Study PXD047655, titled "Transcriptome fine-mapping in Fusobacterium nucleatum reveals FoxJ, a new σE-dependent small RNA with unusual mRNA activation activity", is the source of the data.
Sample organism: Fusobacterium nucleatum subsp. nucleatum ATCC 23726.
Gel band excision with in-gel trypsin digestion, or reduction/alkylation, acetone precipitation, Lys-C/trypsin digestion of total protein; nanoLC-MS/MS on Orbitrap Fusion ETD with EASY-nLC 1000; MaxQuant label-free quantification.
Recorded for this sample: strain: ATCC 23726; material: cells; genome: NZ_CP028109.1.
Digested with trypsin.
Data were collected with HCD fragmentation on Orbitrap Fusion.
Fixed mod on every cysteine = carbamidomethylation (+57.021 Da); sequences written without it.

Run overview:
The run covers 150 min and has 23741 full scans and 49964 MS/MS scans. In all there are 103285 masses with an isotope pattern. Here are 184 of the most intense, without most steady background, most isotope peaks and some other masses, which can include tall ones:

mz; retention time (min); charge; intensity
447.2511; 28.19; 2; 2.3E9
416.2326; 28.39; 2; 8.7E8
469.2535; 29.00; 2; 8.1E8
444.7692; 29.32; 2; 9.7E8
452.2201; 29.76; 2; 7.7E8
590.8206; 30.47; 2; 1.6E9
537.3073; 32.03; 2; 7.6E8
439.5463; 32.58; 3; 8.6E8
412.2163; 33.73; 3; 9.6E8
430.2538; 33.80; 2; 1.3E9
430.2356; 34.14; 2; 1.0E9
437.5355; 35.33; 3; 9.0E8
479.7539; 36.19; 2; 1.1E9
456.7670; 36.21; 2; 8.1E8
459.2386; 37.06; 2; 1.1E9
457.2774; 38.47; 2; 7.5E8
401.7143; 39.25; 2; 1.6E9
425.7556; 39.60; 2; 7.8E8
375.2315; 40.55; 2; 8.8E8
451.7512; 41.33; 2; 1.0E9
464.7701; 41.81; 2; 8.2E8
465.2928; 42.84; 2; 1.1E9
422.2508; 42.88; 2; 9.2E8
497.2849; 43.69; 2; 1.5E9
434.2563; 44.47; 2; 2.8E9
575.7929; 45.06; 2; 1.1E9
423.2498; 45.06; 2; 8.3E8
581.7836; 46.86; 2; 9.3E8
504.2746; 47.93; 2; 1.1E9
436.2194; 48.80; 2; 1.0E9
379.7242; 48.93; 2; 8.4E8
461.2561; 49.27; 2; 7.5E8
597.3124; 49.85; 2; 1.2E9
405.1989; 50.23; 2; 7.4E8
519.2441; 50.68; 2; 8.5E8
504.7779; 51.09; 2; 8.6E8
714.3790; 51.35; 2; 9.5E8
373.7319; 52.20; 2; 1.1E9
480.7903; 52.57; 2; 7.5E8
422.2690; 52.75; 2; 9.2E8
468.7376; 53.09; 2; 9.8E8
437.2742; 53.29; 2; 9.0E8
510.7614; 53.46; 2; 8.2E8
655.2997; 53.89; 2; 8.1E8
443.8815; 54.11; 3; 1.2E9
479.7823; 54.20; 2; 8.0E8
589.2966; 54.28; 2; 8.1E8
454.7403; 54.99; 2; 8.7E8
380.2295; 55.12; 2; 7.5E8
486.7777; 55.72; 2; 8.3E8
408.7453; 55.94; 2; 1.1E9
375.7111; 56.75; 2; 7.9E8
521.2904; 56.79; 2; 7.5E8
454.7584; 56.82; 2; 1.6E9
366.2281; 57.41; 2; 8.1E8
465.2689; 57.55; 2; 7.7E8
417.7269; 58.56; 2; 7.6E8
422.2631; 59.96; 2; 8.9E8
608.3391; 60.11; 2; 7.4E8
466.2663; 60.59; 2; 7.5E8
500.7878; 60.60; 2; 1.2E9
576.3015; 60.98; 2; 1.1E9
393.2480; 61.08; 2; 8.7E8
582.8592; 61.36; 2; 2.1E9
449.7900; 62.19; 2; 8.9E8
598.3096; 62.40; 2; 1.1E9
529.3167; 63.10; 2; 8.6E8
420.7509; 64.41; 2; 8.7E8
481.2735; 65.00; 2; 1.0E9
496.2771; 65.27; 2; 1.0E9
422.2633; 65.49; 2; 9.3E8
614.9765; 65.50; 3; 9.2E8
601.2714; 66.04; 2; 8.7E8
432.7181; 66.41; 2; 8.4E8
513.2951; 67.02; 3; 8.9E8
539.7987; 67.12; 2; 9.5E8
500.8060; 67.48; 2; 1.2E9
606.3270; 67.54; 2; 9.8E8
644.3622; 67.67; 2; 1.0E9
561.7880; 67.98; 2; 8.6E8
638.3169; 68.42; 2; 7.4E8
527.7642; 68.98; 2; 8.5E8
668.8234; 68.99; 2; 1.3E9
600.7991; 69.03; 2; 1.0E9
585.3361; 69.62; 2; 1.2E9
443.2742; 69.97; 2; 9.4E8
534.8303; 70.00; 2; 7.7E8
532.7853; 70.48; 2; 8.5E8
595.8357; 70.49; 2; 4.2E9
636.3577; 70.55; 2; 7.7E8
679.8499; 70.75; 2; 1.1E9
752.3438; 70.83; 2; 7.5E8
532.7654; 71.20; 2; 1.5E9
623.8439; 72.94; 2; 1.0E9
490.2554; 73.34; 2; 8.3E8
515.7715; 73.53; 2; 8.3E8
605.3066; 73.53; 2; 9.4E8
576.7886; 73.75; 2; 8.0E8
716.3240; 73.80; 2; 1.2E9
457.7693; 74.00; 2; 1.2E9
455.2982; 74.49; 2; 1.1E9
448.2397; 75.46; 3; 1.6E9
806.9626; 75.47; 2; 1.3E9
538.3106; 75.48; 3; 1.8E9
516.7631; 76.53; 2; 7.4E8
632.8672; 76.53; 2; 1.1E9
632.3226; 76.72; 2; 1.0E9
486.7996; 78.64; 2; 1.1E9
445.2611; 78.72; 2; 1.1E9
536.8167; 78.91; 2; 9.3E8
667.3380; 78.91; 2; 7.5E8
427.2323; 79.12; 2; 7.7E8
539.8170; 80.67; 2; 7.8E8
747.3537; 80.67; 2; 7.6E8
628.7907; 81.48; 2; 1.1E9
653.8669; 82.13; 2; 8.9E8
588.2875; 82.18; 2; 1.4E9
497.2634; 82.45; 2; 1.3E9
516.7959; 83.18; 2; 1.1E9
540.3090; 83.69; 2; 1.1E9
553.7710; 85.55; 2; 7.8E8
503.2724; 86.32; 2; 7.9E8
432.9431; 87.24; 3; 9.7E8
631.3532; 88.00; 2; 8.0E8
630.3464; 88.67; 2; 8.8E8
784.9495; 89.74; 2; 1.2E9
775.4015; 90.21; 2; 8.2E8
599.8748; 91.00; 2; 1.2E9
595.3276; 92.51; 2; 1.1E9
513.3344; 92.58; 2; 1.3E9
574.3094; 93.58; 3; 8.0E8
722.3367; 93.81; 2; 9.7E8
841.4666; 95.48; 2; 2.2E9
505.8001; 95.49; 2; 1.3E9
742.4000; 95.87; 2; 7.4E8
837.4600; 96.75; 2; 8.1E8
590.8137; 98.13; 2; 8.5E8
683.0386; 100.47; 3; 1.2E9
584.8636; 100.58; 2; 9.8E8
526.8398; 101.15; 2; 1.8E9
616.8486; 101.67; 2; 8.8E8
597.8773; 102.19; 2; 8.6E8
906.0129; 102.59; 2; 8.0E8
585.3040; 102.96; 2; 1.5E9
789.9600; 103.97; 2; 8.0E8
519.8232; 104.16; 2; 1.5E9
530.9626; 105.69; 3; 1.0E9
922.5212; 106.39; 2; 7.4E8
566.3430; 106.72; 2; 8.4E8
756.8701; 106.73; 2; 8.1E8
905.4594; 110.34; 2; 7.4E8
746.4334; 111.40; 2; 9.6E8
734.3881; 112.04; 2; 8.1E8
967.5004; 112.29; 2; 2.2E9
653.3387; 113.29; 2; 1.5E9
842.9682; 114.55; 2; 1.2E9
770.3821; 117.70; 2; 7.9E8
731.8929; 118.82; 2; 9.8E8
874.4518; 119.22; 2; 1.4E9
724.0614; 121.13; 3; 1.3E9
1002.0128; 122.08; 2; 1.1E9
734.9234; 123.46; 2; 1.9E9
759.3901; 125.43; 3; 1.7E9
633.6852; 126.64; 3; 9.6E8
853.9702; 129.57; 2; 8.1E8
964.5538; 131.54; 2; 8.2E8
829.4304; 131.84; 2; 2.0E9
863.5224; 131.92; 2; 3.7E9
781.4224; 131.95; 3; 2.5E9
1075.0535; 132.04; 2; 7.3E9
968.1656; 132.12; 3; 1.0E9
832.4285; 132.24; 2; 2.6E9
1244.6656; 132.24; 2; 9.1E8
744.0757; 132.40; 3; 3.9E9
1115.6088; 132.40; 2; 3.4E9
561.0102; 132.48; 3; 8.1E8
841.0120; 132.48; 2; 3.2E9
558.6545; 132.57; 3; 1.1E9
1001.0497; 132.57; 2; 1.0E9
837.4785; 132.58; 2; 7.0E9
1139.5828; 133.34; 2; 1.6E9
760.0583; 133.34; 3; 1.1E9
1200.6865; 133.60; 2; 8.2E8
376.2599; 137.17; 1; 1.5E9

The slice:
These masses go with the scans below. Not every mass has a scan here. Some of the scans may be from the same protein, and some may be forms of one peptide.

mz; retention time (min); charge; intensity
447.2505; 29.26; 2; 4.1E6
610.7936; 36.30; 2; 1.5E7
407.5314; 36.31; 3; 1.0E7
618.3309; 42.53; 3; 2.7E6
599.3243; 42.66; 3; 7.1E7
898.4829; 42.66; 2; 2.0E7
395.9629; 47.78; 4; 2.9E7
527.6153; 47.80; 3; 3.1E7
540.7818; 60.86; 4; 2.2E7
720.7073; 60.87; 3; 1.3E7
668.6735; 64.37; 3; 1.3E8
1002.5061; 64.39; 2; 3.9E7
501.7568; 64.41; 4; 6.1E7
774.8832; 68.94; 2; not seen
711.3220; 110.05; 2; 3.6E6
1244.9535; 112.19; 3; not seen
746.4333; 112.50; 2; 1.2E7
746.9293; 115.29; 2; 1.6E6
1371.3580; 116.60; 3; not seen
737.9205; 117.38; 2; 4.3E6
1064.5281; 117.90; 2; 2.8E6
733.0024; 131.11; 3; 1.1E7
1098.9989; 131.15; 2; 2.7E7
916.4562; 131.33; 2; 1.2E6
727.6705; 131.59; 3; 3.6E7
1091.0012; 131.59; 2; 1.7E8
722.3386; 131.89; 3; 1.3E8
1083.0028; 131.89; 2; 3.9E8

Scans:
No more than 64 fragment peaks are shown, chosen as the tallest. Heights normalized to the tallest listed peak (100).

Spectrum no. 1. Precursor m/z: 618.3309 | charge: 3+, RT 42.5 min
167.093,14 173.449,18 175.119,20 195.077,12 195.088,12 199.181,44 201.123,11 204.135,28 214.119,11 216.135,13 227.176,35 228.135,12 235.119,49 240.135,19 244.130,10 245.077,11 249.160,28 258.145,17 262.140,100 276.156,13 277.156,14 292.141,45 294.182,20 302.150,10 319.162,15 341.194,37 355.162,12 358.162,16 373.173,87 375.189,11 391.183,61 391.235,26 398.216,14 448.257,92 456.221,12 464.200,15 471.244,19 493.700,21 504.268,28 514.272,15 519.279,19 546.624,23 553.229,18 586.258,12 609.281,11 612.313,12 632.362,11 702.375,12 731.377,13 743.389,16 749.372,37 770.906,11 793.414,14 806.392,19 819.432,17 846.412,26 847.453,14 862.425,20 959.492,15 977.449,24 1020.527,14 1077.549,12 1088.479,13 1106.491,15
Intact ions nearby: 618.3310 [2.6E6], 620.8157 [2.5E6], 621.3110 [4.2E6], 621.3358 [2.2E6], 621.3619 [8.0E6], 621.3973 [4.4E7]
Candidate: no confident match

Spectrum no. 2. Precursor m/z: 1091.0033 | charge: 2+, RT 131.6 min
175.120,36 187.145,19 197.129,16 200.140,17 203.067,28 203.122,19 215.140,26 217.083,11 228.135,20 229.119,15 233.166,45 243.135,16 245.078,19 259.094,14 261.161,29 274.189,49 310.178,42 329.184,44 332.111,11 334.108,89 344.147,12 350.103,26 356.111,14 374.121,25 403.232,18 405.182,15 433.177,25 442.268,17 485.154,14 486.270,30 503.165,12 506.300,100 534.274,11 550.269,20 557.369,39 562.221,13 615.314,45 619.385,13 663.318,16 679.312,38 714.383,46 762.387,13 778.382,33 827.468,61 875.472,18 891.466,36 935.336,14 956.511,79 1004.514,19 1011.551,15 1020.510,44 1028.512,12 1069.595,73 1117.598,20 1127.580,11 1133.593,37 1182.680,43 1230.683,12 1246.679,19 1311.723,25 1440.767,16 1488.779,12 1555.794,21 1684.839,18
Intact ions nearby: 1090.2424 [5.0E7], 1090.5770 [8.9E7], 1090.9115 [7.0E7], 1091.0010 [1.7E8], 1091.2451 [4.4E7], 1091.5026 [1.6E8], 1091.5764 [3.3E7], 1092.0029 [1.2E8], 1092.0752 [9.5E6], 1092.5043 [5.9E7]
Candidate: SDMVEDEELLELVEM(+15.99)EVR
Probability: 99%
Source protein: Elongation factor Tu (tuf, Q8R603)
Identified fragments:
175.120  y1
203.067  b2
274.189  y2
334.108  b3
344.147  internal-VED
356.111  internal-EDE-H2O
374.121  internal-EDE
403.232  y3
405.182  a4
433.177  b4
486.270  y4-CH4SO
503.165  internal-EDEE
550.269  y4
562.221  b5
615.314  y5-CH4SO
679.312  y5
714.383  y6-CH4SO
778.382  y6
827.468  y7-CH4SO
891.466  y7
935.336  b8
956.511  y8-CH4SO
1020.510  y8
1069.595  y9-CH4SO
1133.593  y9
1182.680  y10-CH4SO
1246.679  y10
1311.723  y11-CH4SO
1440.767  y12-CH4SO
1555.794  y13-CH4SO
1684.839  y14-CH4SO

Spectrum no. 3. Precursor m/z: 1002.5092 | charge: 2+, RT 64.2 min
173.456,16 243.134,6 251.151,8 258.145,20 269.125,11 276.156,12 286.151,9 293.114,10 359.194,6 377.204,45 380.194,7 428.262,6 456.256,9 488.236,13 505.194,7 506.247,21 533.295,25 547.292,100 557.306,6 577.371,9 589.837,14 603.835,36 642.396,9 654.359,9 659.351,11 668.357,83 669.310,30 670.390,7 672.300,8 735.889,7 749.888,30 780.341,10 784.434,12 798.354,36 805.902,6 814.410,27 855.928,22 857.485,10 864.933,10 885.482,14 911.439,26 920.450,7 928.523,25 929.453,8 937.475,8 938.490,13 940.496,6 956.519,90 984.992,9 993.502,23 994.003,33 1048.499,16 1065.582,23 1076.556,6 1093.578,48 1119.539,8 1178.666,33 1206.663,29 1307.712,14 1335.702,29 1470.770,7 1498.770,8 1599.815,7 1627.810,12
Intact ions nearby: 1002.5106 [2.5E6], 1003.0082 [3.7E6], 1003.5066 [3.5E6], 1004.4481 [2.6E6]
Candidate: ERGITINTAHIEYETEK
Probability: 95%
Source protein: Elongation factor Tu (tuf, Q8R603)
Identified fragments:
243.134  internal-IE
251.151  internal-HI
258.145  y2-H2O
269.125  b2-NH3
276.156  y2
286.151  b2
293.114  internal-EY
359.194  y3-H2O
377.204  y3
380.194  internal-HIE
428.262  a4
456.256  b4
488.236  y4-H2O
506.247  y4
547.292  b10^2+
557.306  b5
603.835  b11^2+
642.396  a6
659.351  b12-H2O^2+
668.357  b12^2+
669.310  y5
670.390  b6
749.888  b13^2+
780.341  y6-H2O
784.434  b7
798.354  y6
805.902  b14-NH3^2+
814.410  b14^2+
855.928  b15-H2O^2+
857.485  a8
864.933  b15^2+
885.482  b8
911.439  y7
920.450  b16-H2O^2+
928.523  a9
929.453  b16^2+
956.519  b9
993.502  parent-H2O^2+
994.003  parent-NH3^2+
1048.499  y8
1065.582  a10
1076.556  b10-NH3
1093.578  b10
1119.539  y9
1178.666  a11
1206.663  b11
1307.712  a12
1335.702  b12
1470.770  a13
1498.770  b13
1599.815  a14
1627.810  b14

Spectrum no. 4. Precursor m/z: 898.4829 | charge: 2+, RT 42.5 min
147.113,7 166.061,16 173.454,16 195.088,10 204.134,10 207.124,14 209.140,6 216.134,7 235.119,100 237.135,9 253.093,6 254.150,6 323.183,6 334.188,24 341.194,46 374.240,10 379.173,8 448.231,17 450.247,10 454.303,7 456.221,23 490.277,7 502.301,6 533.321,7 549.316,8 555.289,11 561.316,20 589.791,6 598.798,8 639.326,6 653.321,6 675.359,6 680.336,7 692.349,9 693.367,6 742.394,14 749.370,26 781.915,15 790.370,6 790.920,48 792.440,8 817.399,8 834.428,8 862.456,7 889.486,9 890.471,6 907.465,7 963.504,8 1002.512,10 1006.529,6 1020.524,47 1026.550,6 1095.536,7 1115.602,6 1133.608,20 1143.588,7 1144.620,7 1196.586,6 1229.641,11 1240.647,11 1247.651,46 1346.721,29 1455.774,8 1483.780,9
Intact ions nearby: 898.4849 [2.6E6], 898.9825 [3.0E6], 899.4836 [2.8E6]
Candidate: SKPHVNIGTIGHVDHGK
Probability: 99%
Source protein: Elongation factor Tu (tuf, Q8R603)
Identified fragments:
147.113  y1
195.088  internal-GH
204.134  y2
207.124  internal-PH-CO
209.140  internal-HV-CO
216.134  b2
235.119  internal-PH
237.135  internal-HV
253.093  internal-DH
323.183  y3-H2O
334.188  internal-PHV
341.194  y3
448.231  internal-PHVN
450.247  b4
456.221  y4
549.316  b5
555.289  y5
561.316  internal-PHVNI
692.349  y6
742.394  y14^2+
749.370  y7
781.915  y15-H2O^2+
790.920  y15^2+
862.456  y8
889.486  parent-H2O^2+
963.504  y9
1002.512  y10-H2O
1020.524  y10
1115.602  y11-H2O
1133.608  y11
1229.641  y12-H2O
1247.651  y12
1346.721  y13
1455.774  b14
1483.780  y14

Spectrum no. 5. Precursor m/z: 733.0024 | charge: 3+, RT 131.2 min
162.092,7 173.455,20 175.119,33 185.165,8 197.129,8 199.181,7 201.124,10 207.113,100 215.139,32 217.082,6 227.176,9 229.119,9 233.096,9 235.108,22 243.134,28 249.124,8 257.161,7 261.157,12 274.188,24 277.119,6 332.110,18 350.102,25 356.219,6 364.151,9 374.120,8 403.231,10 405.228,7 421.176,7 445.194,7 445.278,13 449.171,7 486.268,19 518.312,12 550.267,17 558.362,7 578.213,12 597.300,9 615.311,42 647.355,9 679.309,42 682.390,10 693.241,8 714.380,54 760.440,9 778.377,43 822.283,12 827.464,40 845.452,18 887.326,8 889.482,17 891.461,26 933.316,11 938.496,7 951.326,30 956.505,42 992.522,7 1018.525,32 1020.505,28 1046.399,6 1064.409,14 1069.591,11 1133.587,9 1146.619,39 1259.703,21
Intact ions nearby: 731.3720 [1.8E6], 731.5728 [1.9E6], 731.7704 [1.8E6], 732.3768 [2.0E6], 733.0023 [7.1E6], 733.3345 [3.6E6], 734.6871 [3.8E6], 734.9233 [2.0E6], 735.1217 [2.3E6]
Compared with scan 2, this peptide measures about 15.99 Da heavier. Recurring here: that scan's y2, y3, y4, y5, y6, y7, y8 and y9. Moved by the same mass: scan 2's b3 to 350.102, b4 to 449.171, b5 to 578.213, b8 to 951.326.
Candidate: SDM(+15.99)VEDEELLELVEM(+15.99)EVR
Probability: 99%
Source protein: Elongation factor Tu (tuf, Q8R603)
Identified fragments:
175.119  y1
257.161  y2-NH3
274.188  y2
350.102  b3
356.219  internal-ELL
374.120  internal-EDE
403.231  y3
421.176  a4
449.171  b4
486.268  y4-CH4SO
550.267  y4
578.213  b5
615.311  y5-CH4SO
679.309  y5
693.241  b6
714.380  y6-CH4SO
778.377  y6
822.283  b7
827.464  y7-CH4SO
887.326  b8-CH4SO
891.461  y7
933.316  b8-H2O
951.326  b8
956.505  y8-CH4SO
1020.505  y8
1046.399  b9-H2O
1064.409  b9
1069.591  y9-CH4SO
1133.587  y9
Probable second peptide in the scan: SFEMTDDLLKEELEIMVR (3+), giving b2 235.108, b3 364.151, y3 405.228, y4 518.312, y5 647.355, y6 760.440, y7 889.482, y8 1018.525, y9 1146.619, y10 1259.703

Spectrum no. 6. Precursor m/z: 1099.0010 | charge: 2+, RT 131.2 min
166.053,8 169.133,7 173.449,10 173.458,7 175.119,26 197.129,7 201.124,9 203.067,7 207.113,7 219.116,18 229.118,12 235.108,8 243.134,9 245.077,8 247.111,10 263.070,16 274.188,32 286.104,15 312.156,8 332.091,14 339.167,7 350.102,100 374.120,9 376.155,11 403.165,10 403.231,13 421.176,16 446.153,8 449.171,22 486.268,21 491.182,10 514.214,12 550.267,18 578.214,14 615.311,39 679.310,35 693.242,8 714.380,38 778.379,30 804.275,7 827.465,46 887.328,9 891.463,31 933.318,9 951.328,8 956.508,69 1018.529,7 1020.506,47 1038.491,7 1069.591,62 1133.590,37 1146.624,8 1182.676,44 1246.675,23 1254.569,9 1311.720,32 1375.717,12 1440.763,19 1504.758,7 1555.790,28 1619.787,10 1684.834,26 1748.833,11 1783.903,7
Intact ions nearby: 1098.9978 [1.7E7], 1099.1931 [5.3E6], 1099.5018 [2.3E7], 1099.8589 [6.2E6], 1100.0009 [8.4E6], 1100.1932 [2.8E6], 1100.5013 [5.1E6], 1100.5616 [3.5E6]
Same neutral mass as scan 5, in a different charge state and at about the same time. Recurring here: scan 5's y2, y3, y4, y5, y6, y7, y8 and y9.
Candidate: SDM(+15.99)VEDEELLELVEM(+15.99)EVR
Probability: 99%
Source protein: Elongation factor Tu (tuf, Q8R603)
Identified fragments:
175.119  y1
201.124  internal-VE-CO
203.067  b2
219.116  internal-M(+15.99)V-CO
229.118  internal-VE
243.134  internal-EL
245.077  internal-ED
247.111  internal-M(+15.99)V
263.070  internal-DM(+15.99)
274.188  y2
286.104  b3-CH4SO
332.091  b3-H2O
350.102  b3
374.120  internal-EDE
376.155  internal-M(+15.99)VE
403.231  y3
421.176  a4
449.171  b4
486.268  y4-CH4SO
491.182  internal-DM(+15.99)VE
514.214  b5-CH4SO
550.267  y4
578.214  b5
615.311  y5-CH4SO
679.310  y5
693.242  b6
714.380  y6-CH4SO
778.379  y6
804.275  b7-H2O
827.465  y7-CH4SO
887.328  b8-CH4SO
891.463  y7
933.318  b8-H2O
951.328  b8
956.508  y8-CH4SO
1020.506  y8
1069.591  y9-CH4SO
1133.590  y9
1182.676  y10-CH4SO
1246.675  y10
1311.720  y11-CH4SO
1375.717  y11
1440.763  y12-CH4SO
1504.758  y12
1555.790  y13-CH4SO
1619.787  y13
1684.834  y14-CH4SO
1748.833  y14
1783.903  y15-CH4SO

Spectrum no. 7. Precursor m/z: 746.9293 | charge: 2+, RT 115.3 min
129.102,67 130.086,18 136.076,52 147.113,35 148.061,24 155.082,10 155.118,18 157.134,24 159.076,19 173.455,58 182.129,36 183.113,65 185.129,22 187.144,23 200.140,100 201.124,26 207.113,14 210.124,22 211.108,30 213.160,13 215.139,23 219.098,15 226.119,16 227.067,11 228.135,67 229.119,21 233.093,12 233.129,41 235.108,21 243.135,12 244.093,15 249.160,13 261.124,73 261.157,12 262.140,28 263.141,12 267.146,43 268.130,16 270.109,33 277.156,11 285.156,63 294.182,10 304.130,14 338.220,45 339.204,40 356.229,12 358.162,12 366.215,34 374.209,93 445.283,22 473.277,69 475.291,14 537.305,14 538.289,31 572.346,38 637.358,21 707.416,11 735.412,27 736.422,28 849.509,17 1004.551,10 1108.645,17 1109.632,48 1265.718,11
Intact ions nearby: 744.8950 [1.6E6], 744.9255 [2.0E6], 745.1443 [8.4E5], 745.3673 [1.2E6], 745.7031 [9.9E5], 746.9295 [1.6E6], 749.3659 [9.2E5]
Candidate: QVGVPYIVVYLN(+0.98)K
Probability: 95%
Source protein: Elongation factor Tu (tuf, Q8R603)
Identified fragments:
129.102  y1-H2O
130.086  y1-NH3
136.076  Y immonium
147.113  y1
200.140  a2
210.124  b2-H2O
211.108  b2-NH3
228.135  b2
262.140  y2
267.146  b3-H2O
268.130  b3-NH3
285.156  b3
366.215  b4-H2O
374.209  internal-PYI
473.277  internal-VPYI
475.291  internal-YIVV
538.289  y4
572.346  internal-PYIVV
637.358  y5
735.412  internal-PYIVVY
736.422  y6
849.509  y7
1109.632  y9
1265.718  y11

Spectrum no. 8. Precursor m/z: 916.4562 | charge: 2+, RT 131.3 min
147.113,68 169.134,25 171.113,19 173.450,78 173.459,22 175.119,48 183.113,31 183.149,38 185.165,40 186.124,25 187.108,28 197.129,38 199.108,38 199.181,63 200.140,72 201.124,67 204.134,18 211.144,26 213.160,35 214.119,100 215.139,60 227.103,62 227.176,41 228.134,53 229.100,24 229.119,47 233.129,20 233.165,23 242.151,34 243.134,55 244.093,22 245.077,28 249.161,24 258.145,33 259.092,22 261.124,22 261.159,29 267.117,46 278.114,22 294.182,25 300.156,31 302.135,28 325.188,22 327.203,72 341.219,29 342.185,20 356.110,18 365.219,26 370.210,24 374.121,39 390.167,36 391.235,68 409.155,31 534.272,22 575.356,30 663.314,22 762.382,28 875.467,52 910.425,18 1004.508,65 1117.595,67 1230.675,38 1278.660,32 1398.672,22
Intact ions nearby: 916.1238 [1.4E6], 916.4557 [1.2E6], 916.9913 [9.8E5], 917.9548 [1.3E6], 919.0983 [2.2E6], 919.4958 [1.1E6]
Candidate: VEDEELLELVEMEVR
Probability: 99%
Source protein: Elongation factor Tu (tuf, Q8R603)
Identified fragments:
175.119  y1
201.124  a2
229.119  b2
534.272  y4
663.314  y5
762.382  y6
875.467  y7
1004.508  y8
1117.595  y9
1230.675  y10

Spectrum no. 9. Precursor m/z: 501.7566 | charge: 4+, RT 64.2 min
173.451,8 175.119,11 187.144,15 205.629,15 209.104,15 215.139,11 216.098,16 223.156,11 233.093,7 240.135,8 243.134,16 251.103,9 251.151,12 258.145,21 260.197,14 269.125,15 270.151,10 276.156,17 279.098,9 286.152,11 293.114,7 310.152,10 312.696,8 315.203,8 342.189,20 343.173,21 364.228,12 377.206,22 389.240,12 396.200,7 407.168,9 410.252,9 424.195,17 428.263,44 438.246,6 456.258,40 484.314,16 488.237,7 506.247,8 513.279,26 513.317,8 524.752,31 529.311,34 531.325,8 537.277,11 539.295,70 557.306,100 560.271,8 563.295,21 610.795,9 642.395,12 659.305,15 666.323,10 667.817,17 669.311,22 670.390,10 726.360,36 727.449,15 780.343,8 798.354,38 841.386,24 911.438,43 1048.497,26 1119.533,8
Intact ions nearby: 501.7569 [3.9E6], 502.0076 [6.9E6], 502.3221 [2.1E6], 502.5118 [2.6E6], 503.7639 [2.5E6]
Same neutral mass as scan 3, in a different charge state and at about the same time. The peaks in common include scan 3's y2, y3, y4, y5, y6, y7, y8 and y9.
Candidate: ERGITINTAHIEYETEK
Probability: 99%
Source protein: Elongation factor Tu (tuf, Q8R603)
Identified fragments:
187.144  internal-IT-CO
209.104  internal-AH
215.139  internal-IT
216.098  internal-NT
223.156  internal-HI-CO
243.134  internal-IE
251.151  internal-HI
258.145  y2-H2O
269.125  b2-NH3
270.151  b5-H2O^2+
276.156  y2
286.152  b2
293.114  internal-EY
310.152  internal-TAH
343.173  b3
377.206  y3
424.195  internal-NTAH
428.263  a4
438.246  b4-H2O
456.258  b4
488.237  y4-H2O
506.247  y4
524.752  y8^2+
529.311  a5
539.295  b5-H2O
557.306  b5
560.271  y9^2+
610.795  y10^2+
642.395  a6
659.305  y11-NH3^2+
667.817  y11^2+
669.311  y5
670.390  b6
780.343  y6-H2O
798.354  y6
911.438  y7
1048.497  y8
1119.533  y9

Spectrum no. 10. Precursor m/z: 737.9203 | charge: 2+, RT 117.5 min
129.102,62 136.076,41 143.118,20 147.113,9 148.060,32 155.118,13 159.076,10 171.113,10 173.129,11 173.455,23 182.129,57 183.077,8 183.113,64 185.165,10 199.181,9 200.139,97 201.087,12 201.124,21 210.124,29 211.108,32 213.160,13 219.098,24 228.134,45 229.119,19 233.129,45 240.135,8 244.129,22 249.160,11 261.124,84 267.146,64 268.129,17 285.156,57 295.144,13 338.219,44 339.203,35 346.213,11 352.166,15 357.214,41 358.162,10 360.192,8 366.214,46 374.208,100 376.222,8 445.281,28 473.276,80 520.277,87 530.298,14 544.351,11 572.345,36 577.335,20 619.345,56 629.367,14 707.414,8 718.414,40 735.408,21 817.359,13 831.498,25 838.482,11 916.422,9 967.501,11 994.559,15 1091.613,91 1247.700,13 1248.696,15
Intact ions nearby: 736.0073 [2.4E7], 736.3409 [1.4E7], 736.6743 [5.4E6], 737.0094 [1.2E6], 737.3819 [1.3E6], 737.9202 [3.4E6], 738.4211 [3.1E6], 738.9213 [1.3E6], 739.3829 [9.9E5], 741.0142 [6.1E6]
Compared with scan 7, the neutral mass is about 18.02 Da lighter. Recurring here: that scan's b2, b3 and y1. Shifted by that mass: scan 7's y2 to 244.129, y4 to 520.277, y5 to 619.345, y6 to 718.414, y7 to 831.498.
Candidate: QVGVPYIVVYLN(-17.03)K
Probability: 75%
Source protein: Elongation factor Tu (tuf, Q8R603), if the peptide is right
Identified fragments:
129.102  y1-H2O
136.076  Y immonium
147.113  y1
185.165  internal-IV-CO
200.139  a2
210.124  b2-H2O
211.108  b2-NH3
213.160  internal-IV
228.134  b2
233.129  internal-PY-CO
244.129  y2
261.124  internal-PY
267.146  b3-H2O
268.129  b3-NH3
285.156  b3
339.203  y3-H2O
357.214  y3
360.192  internal-VPY
366.214  b4-H2O
374.208  internal-PYI
376.222  internal-YIV
473.276  internal-VPYI
520.277  y4
572.345  internal-PYIVV
619.345  y5
718.414  y6
735.408  internal-PYIVVY
831.498  y7
838.482  b8-H2O
994.559  y8
1091.613  y9
1247.700  y11
1248.696  y11 13C

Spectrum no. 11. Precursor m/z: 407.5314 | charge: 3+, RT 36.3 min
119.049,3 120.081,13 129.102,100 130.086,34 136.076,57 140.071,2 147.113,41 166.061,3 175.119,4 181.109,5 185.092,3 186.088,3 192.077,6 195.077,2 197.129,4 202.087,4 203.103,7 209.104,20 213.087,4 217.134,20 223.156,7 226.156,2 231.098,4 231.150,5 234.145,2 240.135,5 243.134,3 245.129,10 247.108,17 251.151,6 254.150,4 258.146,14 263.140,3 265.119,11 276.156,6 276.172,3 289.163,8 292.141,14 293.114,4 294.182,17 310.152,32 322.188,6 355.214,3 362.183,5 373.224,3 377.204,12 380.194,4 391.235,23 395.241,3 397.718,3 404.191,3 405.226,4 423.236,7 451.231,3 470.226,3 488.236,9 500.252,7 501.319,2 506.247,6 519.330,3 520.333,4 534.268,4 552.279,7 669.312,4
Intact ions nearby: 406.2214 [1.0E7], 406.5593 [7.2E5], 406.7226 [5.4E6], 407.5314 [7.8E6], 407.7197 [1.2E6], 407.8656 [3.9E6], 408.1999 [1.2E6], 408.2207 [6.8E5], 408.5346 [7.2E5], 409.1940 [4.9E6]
Relative to scan 9, the neutral mass is about 783.42 Da lighter. The peaks in common include that scan's y2, y3, y4 and y5.
Candidate: TAHIEYETEK
Probability: 99%
Source protein: Elongation factor Tu (tuf, Q8R603)
Identified fragments:
129.102  y1-H2O
130.086  y1-NH3
136.076  Y immonium
147.113  y1
258.146  y2-H2O
276.156  y2
292.141  b3-H2O
310.152  b3
322.188  internal-AHI
362.183  internal-HIE-H2O
377.204  y3
380.194  internal-HIE
395.241  a4
405.226  b4-H2O
423.236  b4
451.231  internal-AHIE
488.236  y4-H2O
506.247  y4
534.268  b5-H2O
552.279  b5
669.312  y5

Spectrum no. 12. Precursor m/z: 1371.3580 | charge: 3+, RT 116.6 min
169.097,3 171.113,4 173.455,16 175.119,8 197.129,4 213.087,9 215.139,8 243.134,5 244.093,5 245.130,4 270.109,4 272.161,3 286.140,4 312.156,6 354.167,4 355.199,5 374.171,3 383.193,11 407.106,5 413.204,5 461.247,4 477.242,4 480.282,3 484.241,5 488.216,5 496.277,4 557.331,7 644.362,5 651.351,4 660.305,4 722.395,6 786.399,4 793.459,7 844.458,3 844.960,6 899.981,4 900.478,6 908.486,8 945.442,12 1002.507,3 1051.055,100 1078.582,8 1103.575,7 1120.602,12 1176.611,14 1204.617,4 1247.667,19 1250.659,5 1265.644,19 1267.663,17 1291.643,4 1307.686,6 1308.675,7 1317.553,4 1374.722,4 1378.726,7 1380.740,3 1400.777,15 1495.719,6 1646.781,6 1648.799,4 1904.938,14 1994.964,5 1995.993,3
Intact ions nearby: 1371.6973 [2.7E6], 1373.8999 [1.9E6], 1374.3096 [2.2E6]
Candidate: IMELMDAVDSYIPTPERAVDQPFLMPIEDVFTITGR as its M+2 isotope
Probability: 60%
Source protein: a variant or close relative of Elongation factor Tu (tuf, Q8R603), if the peptide is right
Identified fragments:
175.119  y1
245.130  b2
374.171  b3
793.459  y7
908.486  y8
1247.667  y11
1307.686  y23-H2O^2+
1378.726  y12

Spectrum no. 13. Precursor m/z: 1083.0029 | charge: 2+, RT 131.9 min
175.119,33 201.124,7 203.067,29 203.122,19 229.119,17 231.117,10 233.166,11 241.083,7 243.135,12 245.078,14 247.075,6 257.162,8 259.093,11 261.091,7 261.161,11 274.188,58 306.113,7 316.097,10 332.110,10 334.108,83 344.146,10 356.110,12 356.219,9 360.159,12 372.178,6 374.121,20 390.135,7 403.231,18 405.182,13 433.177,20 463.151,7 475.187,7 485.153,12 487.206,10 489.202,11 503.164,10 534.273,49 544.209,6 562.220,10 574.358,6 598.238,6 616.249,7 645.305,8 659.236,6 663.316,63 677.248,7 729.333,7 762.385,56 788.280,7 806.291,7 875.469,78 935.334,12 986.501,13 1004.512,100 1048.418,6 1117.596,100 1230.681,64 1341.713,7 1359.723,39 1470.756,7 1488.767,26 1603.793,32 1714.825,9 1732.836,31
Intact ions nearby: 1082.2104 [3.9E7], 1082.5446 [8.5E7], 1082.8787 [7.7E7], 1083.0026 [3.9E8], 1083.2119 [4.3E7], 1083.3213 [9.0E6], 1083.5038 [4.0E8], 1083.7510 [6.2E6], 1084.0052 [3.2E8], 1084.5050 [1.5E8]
Against scan 2, the neutral mass is about 16.00 Da lighter. Recurring here: scan 2's b2, b3, b4, b5, b8, y1, y2 and y3. Shifted by that mass: that scan's y4 to 534.273, y5 to 663.316, y6 to 762.385, y7 to 875.469, y8 to 1004.512.
Candidate: SDMVEDEELLELVEMEVR
Probability: 99%
Source protein: Elongation factor Tu (tuf, Q8R603)
Identified fragments:
175.119  y1
201.124  internal-VE-CO
203.067  b2
203.122  internal-MV-CO
229.119  internal-VE
231.117  internal-MV
241.083  internal-EE-H2O
243.135  internal-EL
245.078  internal-ED
247.075  internal-DM
257.162  y2-NH3
259.093  internal-EE
261.091  internal-EM
274.188  y2
306.113  a3
316.097  b3-H2O
334.108  b3
344.146  internal-VED
356.110  internal-EDE-H2O
356.219  internal-ELL
360.159  internal-MVE
372.178  internal-EEL
374.121  internal-EDE
390.135  internal-EME
403.231  y3
405.182  a4
433.177  b4
475.187  internal-DMVE
487.206  internal-DEEL
489.202  internal-VEME
503.164  internal-EDEE
534.273  y4
544.209  b5-H2O
562.220  b5
645.305  y5-H2O
659.236  b6-H2O
663.316  y5
677.248  b6
762.385  y6
788.280  b7-H2O
806.291  b7
875.469  y7
935.334  b8
986.501  y8-H2O
1004.512  y8
1048.418  b9
1117.596  y9
1230.681  y10
1341.713  y11-H2O
1359.723  y11
1470.756  y12-H2O
1488.767  y12
1603.793  y13
1714.825  y14-H2O
1732.836  y14

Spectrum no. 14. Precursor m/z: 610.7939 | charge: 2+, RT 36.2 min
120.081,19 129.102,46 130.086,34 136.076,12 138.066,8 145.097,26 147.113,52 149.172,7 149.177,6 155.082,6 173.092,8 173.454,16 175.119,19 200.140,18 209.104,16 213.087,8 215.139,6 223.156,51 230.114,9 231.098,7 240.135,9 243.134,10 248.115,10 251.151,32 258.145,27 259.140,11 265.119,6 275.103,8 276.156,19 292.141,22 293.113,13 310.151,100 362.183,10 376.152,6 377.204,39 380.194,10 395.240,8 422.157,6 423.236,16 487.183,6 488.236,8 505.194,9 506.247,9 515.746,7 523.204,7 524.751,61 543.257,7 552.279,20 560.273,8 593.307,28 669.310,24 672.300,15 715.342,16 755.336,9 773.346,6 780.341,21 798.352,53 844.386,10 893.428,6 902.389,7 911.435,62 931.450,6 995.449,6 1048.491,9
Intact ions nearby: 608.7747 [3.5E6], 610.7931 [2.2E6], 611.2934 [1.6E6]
Same neutral mass as scan 11, at another charge and at about the same time. Recurring here: scan 11's b3, b4, b5, y1, y2, y3, y4 and y5.
Candidate: TAHIEYETEK
Probability: 99%
Source protein: Elongation factor Tu (tuf, Q8R603)
Identified fragments:
129.102  y1-H2O
130.086  y1-NH3
136.076  Y immonium
145.097  a2
147.113  y1
155.082  b2-H2O
173.092  b2
209.104  internal-AH
213.087  internal-ET-H2O
215.139  internal-IE-CO
223.156  internal-HI-CO
231.098  internal-ET
243.134  internal-IE
251.151  internal-HI
258.145  y2-H2O
265.119  internal-EY-CO
275.103  internal-EY-H2O
276.156  y2
292.141  b3-H2O
293.113  internal-EY
310.151  b3
362.183  internal-HIE-H2O
377.204  y3
380.194  internal-HIE
395.240  a4
422.157  internal-EYE
423.236  b4
488.236  y4-H2O
506.247  y4
515.746  y8-H2O^2+
523.204  internal-EYET
524.751  y8^2+
543.257  internal-HIEY
552.279  b5
560.273  y9^2+
669.310  y5
715.342  b6
780.341  y6-H2O
798.352  y6
844.386  b7
893.428  y7-H2O
911.435  y7
1048.491  y8

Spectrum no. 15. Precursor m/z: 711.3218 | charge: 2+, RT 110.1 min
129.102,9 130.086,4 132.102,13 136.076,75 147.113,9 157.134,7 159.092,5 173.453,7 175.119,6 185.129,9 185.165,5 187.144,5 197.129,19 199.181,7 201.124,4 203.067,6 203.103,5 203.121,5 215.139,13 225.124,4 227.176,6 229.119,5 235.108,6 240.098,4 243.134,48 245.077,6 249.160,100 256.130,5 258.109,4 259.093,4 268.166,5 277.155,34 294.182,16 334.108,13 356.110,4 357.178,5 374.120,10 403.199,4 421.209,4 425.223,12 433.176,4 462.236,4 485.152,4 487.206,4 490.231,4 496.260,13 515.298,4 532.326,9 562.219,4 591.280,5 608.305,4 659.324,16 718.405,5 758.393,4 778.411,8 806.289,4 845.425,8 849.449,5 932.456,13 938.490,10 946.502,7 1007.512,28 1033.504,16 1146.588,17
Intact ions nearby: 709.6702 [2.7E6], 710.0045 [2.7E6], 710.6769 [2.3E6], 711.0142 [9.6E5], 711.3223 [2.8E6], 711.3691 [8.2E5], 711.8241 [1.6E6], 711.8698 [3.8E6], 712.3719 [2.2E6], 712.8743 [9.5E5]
Against scan 13, the neutral mass is about 743.36 Da lighter. Shared peaks include scan 13's b2, b3, b4, b5 and b7. Shifted by that mass: that scan's y7 to 132.102 (y1 here).
Candidate: SDMVEDEELLEL
Probability: 80%
Source protein: Elongation factor Tu (tuf, Q8R603), if the peptide is right
Identified fragments:
132.102  y1
203.067  b2
243.134  y2-H2O
334.108  b3
433.176  b4
562.219  b5
806.289  b7

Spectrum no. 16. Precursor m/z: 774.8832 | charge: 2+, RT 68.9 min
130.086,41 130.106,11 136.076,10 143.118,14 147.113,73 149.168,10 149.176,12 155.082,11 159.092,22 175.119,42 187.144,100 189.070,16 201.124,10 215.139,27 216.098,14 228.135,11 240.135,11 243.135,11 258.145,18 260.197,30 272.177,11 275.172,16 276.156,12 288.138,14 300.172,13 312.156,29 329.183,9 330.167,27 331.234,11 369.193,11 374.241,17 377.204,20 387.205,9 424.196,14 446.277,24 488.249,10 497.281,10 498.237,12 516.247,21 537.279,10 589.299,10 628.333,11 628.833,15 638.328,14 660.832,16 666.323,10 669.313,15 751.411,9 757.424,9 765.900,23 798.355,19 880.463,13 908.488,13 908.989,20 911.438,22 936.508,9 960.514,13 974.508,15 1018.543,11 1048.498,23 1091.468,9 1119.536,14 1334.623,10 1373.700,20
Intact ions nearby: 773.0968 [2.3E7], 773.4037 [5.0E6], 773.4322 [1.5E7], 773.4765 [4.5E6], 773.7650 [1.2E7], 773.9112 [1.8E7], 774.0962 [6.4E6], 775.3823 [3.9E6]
Compared with scan 14, this peptide measures about 328.18 Da heavier. The peaks in common include that scan's y1, y2, y3, y5, y6, y7 and y8. Moved by the same mass: scan 14's b3 to 638.328 (b6 here), b4 to 751.411 (b7 here), b5 to 880.463 (b8 here).
Candidate: TINTAHIEYETEK
Probability: 99%
Source protein: Elongation factor Tu (tuf, Q8R603)
Identified fragments:
130.086  y1-NH3
136.076  Y immonium
147.113  y1
187.144  a2
215.139  b2
216.098  internal-NT
228.135  internal-IN
243.135  internal-IE
258.145  y2-H2O
276.156  y2
312.156  b3-NH3
329.183  b3
377.204  y3
424.196  internal-NTAH
638.328  b6
669.313  y5
751.411  b7
798.355  y6
880.463  b8
911.438  y7
1048.498  y8
1119.536  y9
1334.623  y11

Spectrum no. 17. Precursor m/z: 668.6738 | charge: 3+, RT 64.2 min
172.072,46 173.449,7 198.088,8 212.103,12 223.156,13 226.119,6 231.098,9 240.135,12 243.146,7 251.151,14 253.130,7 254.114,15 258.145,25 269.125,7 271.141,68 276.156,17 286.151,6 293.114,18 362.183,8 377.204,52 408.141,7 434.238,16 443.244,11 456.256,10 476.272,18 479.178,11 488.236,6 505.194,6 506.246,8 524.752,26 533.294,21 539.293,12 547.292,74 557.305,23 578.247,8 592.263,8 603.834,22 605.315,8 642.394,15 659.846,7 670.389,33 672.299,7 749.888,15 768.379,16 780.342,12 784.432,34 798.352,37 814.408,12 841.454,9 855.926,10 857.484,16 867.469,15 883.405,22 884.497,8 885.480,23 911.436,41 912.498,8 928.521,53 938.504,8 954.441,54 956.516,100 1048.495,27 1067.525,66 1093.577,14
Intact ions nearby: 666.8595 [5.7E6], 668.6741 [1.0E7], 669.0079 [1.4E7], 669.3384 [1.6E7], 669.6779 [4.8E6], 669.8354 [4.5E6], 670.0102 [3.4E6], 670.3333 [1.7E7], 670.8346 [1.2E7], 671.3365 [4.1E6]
Same neutral mass as scan 9, at another charge and at about the same time. The peaks in common include scan 9's b6, y2, y3, y4, y6, y7, y8 and y8^2+.
Candidate: ERGITINTAHIEYETEK
Probability: 99%
Source protein: Elongation factor Tu (tuf, Q8R603)
Identified fragments:
223.156  internal-HI-CO
231.098  internal-ET
251.151  internal-HI
258.145  y2-H2O
269.125  b2-NH3
276.156  y2
286.151  b2
293.114  internal-EY
377.204  y3
434.238  b8-H2O^2+
443.244  b8^2+
456.256  b4
488.236  y4-H2O
506.246  y4
524.752  y8^2+
539.293  b5-H2O
547.292  b10^2+
557.305  b5
603.834  b11^2+
642.394  a6
659.846  b12-NH3^2+
670.389  b6
749.888  b13^2+
780.342  y6-H2O
784.432  b7
798.352  y6
814.408  b14^2+
855.926  b15-H2O^2+
857.484  a8
867.469  b8-H2O
885.480  b8
911.436  y7
928.521  a9
938.504  b9-H2O
956.516  b9
1048.495  y8
1093.577  b10
Probable second peptide in the scan: NGVIADYEVTEK (2+), giving b2 172.072, b3 271.141, y4 476.272, y5 605.315, y6 768.379, y7 883.405, y8 954.441, y9 1067.525

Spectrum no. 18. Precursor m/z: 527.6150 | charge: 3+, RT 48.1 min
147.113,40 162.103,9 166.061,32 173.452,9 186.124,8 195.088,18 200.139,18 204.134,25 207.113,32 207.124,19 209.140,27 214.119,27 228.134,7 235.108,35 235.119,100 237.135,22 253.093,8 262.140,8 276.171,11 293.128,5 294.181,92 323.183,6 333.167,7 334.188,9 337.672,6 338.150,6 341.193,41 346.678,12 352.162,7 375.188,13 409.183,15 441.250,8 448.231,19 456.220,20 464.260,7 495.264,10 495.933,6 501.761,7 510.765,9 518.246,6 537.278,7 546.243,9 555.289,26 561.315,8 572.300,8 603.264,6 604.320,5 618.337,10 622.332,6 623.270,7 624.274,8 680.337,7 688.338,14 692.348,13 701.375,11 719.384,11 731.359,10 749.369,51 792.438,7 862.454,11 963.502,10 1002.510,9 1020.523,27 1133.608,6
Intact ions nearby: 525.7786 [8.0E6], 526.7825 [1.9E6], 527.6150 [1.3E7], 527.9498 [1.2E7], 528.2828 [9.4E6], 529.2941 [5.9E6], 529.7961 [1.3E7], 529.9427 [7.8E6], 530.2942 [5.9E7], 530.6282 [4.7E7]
Against scan 4, this peptide measures about 215.13 Da lighter. Shared peaks include that scan's y4, y5, y6, y7, y8, y9, y10 and y11. Moved by the same mass: scan 4's b4 to 235.119 (b2 here), b5 to 334.188 (b3 here).
Candidate: PHVNIGTIGHVDHGK
Probability: 99%
Source protein: Elongation factor Tu (tuf, Q8R603)
Identified fragments:
147.113  y1
186.124  y2-H2O
195.088  internal-GH
200.139  internal-NI-CO
204.134  y2
207.124  a2
209.140  internal-HV-CO
214.119  internal-VN
228.134  internal-NI
235.119  b2
237.135  internal-HV
253.093  internal-DH
323.183  y3-H2O
334.188  b3
337.672  y6-H2O^2+
341.193  y3
346.678  y6^2+
352.162  internal-HVD
375.188  y7^2+
409.183  internal-GHVD
448.231  b4
456.220  y4
464.260  internal-HVNI
495.264  y14^3+
501.761  y10-H2O^2+
510.765  y10^2+
537.278  y5-H2O
555.289  y5
561.315  b5
618.337  b6
692.348  y6
701.375  b7-H2O
719.384  b7
731.359  y7-H2O
749.369  y7
862.454  y8
963.502  y9
1002.510  y10-H2O
1020.523  y10
1133.608  y11

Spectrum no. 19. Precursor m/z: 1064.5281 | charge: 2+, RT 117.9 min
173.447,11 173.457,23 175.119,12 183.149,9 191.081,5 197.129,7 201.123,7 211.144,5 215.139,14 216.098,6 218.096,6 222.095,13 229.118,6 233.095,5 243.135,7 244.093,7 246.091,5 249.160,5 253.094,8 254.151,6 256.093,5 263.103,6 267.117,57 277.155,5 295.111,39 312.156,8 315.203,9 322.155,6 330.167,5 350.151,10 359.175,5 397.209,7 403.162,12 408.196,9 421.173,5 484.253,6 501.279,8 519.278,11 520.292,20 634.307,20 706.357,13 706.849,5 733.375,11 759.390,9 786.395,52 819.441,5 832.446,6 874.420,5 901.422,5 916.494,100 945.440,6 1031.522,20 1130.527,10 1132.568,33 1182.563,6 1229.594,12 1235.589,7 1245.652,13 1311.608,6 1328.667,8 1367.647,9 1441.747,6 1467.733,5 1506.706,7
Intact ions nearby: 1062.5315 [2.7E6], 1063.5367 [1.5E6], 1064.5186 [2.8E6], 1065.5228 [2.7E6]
Candidate: AQMDGAILVVSAADGPMPQTR
Probability: 90%
Source protein: Elongation factor Tu (tuf, Q8R603)
Identified fragments:
175.119  y1
484.253  y4-NH3
501.279  y4
786.395  y7
901.422  y8
1130.527  y11
1229.594  y12
1328.667  y13
1441.747  y14

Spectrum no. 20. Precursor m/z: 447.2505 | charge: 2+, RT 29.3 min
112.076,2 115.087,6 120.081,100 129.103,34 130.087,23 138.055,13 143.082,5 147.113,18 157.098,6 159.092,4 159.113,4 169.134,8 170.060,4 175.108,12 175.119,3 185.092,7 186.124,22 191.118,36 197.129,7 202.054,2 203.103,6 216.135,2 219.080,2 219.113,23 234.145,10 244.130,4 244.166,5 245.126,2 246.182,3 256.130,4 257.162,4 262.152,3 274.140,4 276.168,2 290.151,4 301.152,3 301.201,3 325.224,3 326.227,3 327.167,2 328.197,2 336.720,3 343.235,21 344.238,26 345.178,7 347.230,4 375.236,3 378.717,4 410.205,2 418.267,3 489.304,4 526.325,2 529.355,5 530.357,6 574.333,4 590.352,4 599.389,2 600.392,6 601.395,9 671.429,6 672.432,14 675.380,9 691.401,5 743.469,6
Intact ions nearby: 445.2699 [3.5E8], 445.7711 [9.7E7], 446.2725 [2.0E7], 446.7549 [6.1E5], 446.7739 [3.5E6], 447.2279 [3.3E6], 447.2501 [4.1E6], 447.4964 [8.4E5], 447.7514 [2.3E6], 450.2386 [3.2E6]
Candidate: TTTTAAISK
Probability: 99%
Source protein: Elongation factor Tu (tuf, Q8R603)
Identified fragments:
129.103  y1-H2O
130.087  y1-NH3
147.113  y1
175.108  a2
185.092  b2-H2O
203.103  b2
216.135  y2-H2O
234.145  y2
347.230  y3
418.267  y4
489.304  y5
590.352  y6
691.401  y7

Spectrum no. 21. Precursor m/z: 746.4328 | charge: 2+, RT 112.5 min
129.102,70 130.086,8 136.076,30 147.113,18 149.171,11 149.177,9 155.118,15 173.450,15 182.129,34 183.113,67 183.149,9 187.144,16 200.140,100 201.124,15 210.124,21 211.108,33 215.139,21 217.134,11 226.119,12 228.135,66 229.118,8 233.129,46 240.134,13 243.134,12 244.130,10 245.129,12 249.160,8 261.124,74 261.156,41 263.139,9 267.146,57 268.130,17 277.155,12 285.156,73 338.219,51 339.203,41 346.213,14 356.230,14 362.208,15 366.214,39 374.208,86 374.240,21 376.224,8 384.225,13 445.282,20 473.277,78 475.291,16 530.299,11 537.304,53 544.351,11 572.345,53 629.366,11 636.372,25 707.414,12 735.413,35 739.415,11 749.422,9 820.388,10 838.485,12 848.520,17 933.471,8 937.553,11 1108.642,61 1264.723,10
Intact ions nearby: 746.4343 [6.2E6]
Compared with scan 7, the neutral mass is about 0.99 Da lighter. Recurring here: that scan's b2, b3 and y1. Moved by the same mass: that scan's y4 to 537.304, y5 to 636.372, y7 to 848.520, y9 to 1108.642, y11 to 1264.723.
Candidate: QVGVPYIVVYLNK
Probability: 99%
Source protein: Elongation factor Tu (tuf, Q8R603)
Identified fragments:
129.102  y1-H2O
130.086  y1-NH3
136.076  Y immonium
147.113  y1
200.140  a2
210.124  b2-H2O
211.108  b2-NH3
228.135  b2
233.129  internal-PY-CO
244.130  y2-NH3
249.160  internal-YI-CO
261.124  internal-PY
261.156  y2
263.139  internal-VY
267.146  b3-H2O
268.130  b3-NH3
277.155  internal-YI
285.156  b3
356.230  y3-H2O
362.208  internal-VVY
366.214  b4-H2O
374.208  internal-PYI
374.240  y3
376.224  internal-YIV
384.225  b4
473.277  internal-VPYI
475.291  internal-YIVV
537.304  y4
572.345  internal-PYIVV
636.372  y5
735.413  internal-PYIVVY
739.415  b7-H2O
838.485  b8-H2O
848.520  y7
937.553  b9-H2O
1108.642  y9
1264.723  y11

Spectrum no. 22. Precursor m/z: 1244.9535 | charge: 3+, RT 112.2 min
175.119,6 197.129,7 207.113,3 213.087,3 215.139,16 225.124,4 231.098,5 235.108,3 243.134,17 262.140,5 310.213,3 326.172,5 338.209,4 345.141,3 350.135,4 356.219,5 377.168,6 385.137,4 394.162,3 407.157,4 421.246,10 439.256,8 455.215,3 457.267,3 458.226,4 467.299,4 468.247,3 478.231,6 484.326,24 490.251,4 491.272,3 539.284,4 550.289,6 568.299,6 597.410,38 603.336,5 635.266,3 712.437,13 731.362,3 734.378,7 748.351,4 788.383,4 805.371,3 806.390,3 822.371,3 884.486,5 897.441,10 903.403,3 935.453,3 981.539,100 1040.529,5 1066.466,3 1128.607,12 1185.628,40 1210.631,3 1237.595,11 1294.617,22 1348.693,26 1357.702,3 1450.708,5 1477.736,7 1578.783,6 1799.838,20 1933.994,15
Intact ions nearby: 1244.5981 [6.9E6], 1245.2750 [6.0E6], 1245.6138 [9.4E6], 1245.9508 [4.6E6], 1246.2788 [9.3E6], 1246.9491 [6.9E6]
Candidate: VDDEELLELVEMEVRELLTEYGFPGDDIPVIR
Probability: 90%
Source protein: a variant or close relative of Elongation factor Tu (tuf, Q8R603)
Identified fragments:
175.119  y1
197.129  internal-PV
213.087  internal-TE-H2O
215.139  internal-LT
225.124  internal-EL-H2O
231.098  internal-TE
243.134  internal-EL
310.213  internal-IPV
326.172  internal-DIP
338.209  internal-ELL-H2O
350.135  internal-EYG
356.219  internal-ELL
385.137  internal-PGDD
394.162  internal-TEY
457.267  internal-ELLT
467.299  y4-NH3
484.326  y4
491.272  y9^2+
597.410  y5
712.437  y6
884.486  y8
981.539  y9
1128.607  y10
1185.628  y11
1294.617  b22-NH3^2+
1348.693  y12
1477.736  y13
1578.783  y14
1933.994  y17

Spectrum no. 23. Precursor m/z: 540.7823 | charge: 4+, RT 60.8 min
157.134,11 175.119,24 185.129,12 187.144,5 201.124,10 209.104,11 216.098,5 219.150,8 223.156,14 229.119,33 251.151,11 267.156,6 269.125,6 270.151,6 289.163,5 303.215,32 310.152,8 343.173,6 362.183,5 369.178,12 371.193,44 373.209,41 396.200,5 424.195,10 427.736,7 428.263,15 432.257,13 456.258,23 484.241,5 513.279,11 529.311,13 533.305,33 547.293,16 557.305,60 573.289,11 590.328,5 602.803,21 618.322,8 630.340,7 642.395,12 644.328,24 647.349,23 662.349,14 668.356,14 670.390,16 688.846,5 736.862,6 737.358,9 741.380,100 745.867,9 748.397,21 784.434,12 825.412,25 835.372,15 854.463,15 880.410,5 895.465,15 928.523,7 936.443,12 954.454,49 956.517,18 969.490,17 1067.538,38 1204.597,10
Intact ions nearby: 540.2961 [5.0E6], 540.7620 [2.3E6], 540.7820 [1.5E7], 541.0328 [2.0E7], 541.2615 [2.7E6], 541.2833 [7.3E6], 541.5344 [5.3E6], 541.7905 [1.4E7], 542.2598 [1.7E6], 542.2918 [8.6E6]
Against scan 3, this peptide measures about 156.10 Da heavier. Shared peaks include that scan's b4, b5, b6, b7, b9, b10^2+ and b12^2+. Shifted by that mass: scan 3's y2 to 432.257 (y3 here), y3 to 533.305 (y4 here), y4 to 662.349 (y5 here), y5 to 825.412 (y6 here), y6 to 954.454 (y7 here).
Candidate: ERGITINTAHIEYETEKR
Probability: 99%
Source protein: Elongation factor Tu (tuf, Q8R603)
Identified fragments:
175.119  y1
209.104  internal-AH
216.098  internal-NT
223.156  internal-HI-CO
251.151  internal-HI
267.156  y4^2+
269.125  b2-NH3
270.151  b5-H2O^2+
303.215  y2
310.152  internal-TAH
343.173  b3
424.195  internal-NTAH
428.263  a4
432.257  y3
456.258  b4
529.311  a5
533.305  y4
547.293  b10^2+
557.305  b5
602.803  y9^2+
642.395  a6
662.349  y5
668.356  b12^2+
670.390  b6
688.846  y11^2+
736.862  y12-H2O^2+
737.358  y12-NH3^2+
741.380  b13-NH3^2+
745.867  y12^2+
784.434  b7
825.412  y6
928.523  a9
936.443  y7-H2O
954.454  y7
956.517  b9
1067.538  y8
1204.597  y9

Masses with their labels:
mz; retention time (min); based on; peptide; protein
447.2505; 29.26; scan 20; TTTTAAISK; tuf
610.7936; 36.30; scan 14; TAHIEYETEK; tuf
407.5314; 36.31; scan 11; TAHIEYETEK; tuf
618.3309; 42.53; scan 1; unassigned; -
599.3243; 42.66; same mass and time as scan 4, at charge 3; SKPHVNIGTIGHVDHGK; tuf
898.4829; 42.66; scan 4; SKPHVNIGTIGHVDHGK; tuf
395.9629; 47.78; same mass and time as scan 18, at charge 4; PHVNIGTIGHVDHGK; tuf
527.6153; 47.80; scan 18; PHVNIGTIGHVDHGK; tuf
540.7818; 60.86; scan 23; ERGITINTAHIEYETEKR; tuf
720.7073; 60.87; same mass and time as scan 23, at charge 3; ERGITINTAHIEYETEKR; tuf
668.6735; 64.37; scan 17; ERGITINTAHIEYETEK; tuf
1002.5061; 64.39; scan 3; ERGITINTAHIEYETEK; tuf
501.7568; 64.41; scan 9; ERGITINTAHIEYETEK; tuf
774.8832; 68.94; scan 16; TINTAHIEYETEK; tuf
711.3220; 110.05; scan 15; SDMVEDEELLEL (uncertain); tuf, if the peptide is right
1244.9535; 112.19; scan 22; VDDEELLELVEMEVRELLTEYGFPGDDIPVIR; a variant or close relative of tuf
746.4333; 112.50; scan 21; QVGVPYIVVYLNK; tuf
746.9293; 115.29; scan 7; QVGVPYIVVYLN(+0.98)K; tuf
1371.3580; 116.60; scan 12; IMELMDAVDSYIPTPERAVDQPFLMPIEDVFTITGR as its M+2 isotope (uncertain); a variant or close relative of tuf, if the peptide is right
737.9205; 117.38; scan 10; QVGVPYIVVYLN(-17.03)K (uncertain); tuf, if the peptide is right
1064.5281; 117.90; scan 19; AQMDGAILVVSAADGPMPQTR; tuf
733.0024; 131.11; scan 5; SDM(+15.99)VEDEELLELVEM(+15.99)EVR; tuf
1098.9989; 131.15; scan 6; SDM(+15.99)VEDEELLELVEM(+15.99)EVR; tuf
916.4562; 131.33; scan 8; VEDEELLELVEMEVR; tuf
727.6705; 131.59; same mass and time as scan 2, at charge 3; SDMVEDEELLELVEM(+15.99)EVR; tuf
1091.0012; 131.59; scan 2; SDMVEDEELLELVEM(+15.99)EVR; tuf
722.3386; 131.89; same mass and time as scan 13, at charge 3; SDMVEDEELLELVEMEVR; tuf
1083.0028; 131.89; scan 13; SDMVEDEELLELVEMEVR; tuf

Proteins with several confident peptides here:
- Scans 2, 3, 4, 5, 6, 7, 8, 9, 11, 13, 14, 16, 17, 18, 19, 20, 21, 22 and 23: 12 peptides of Elongation factor Tu (tuf, Q8R603) or of its close relatives. Scans 10, 12 and 15 may belong here too.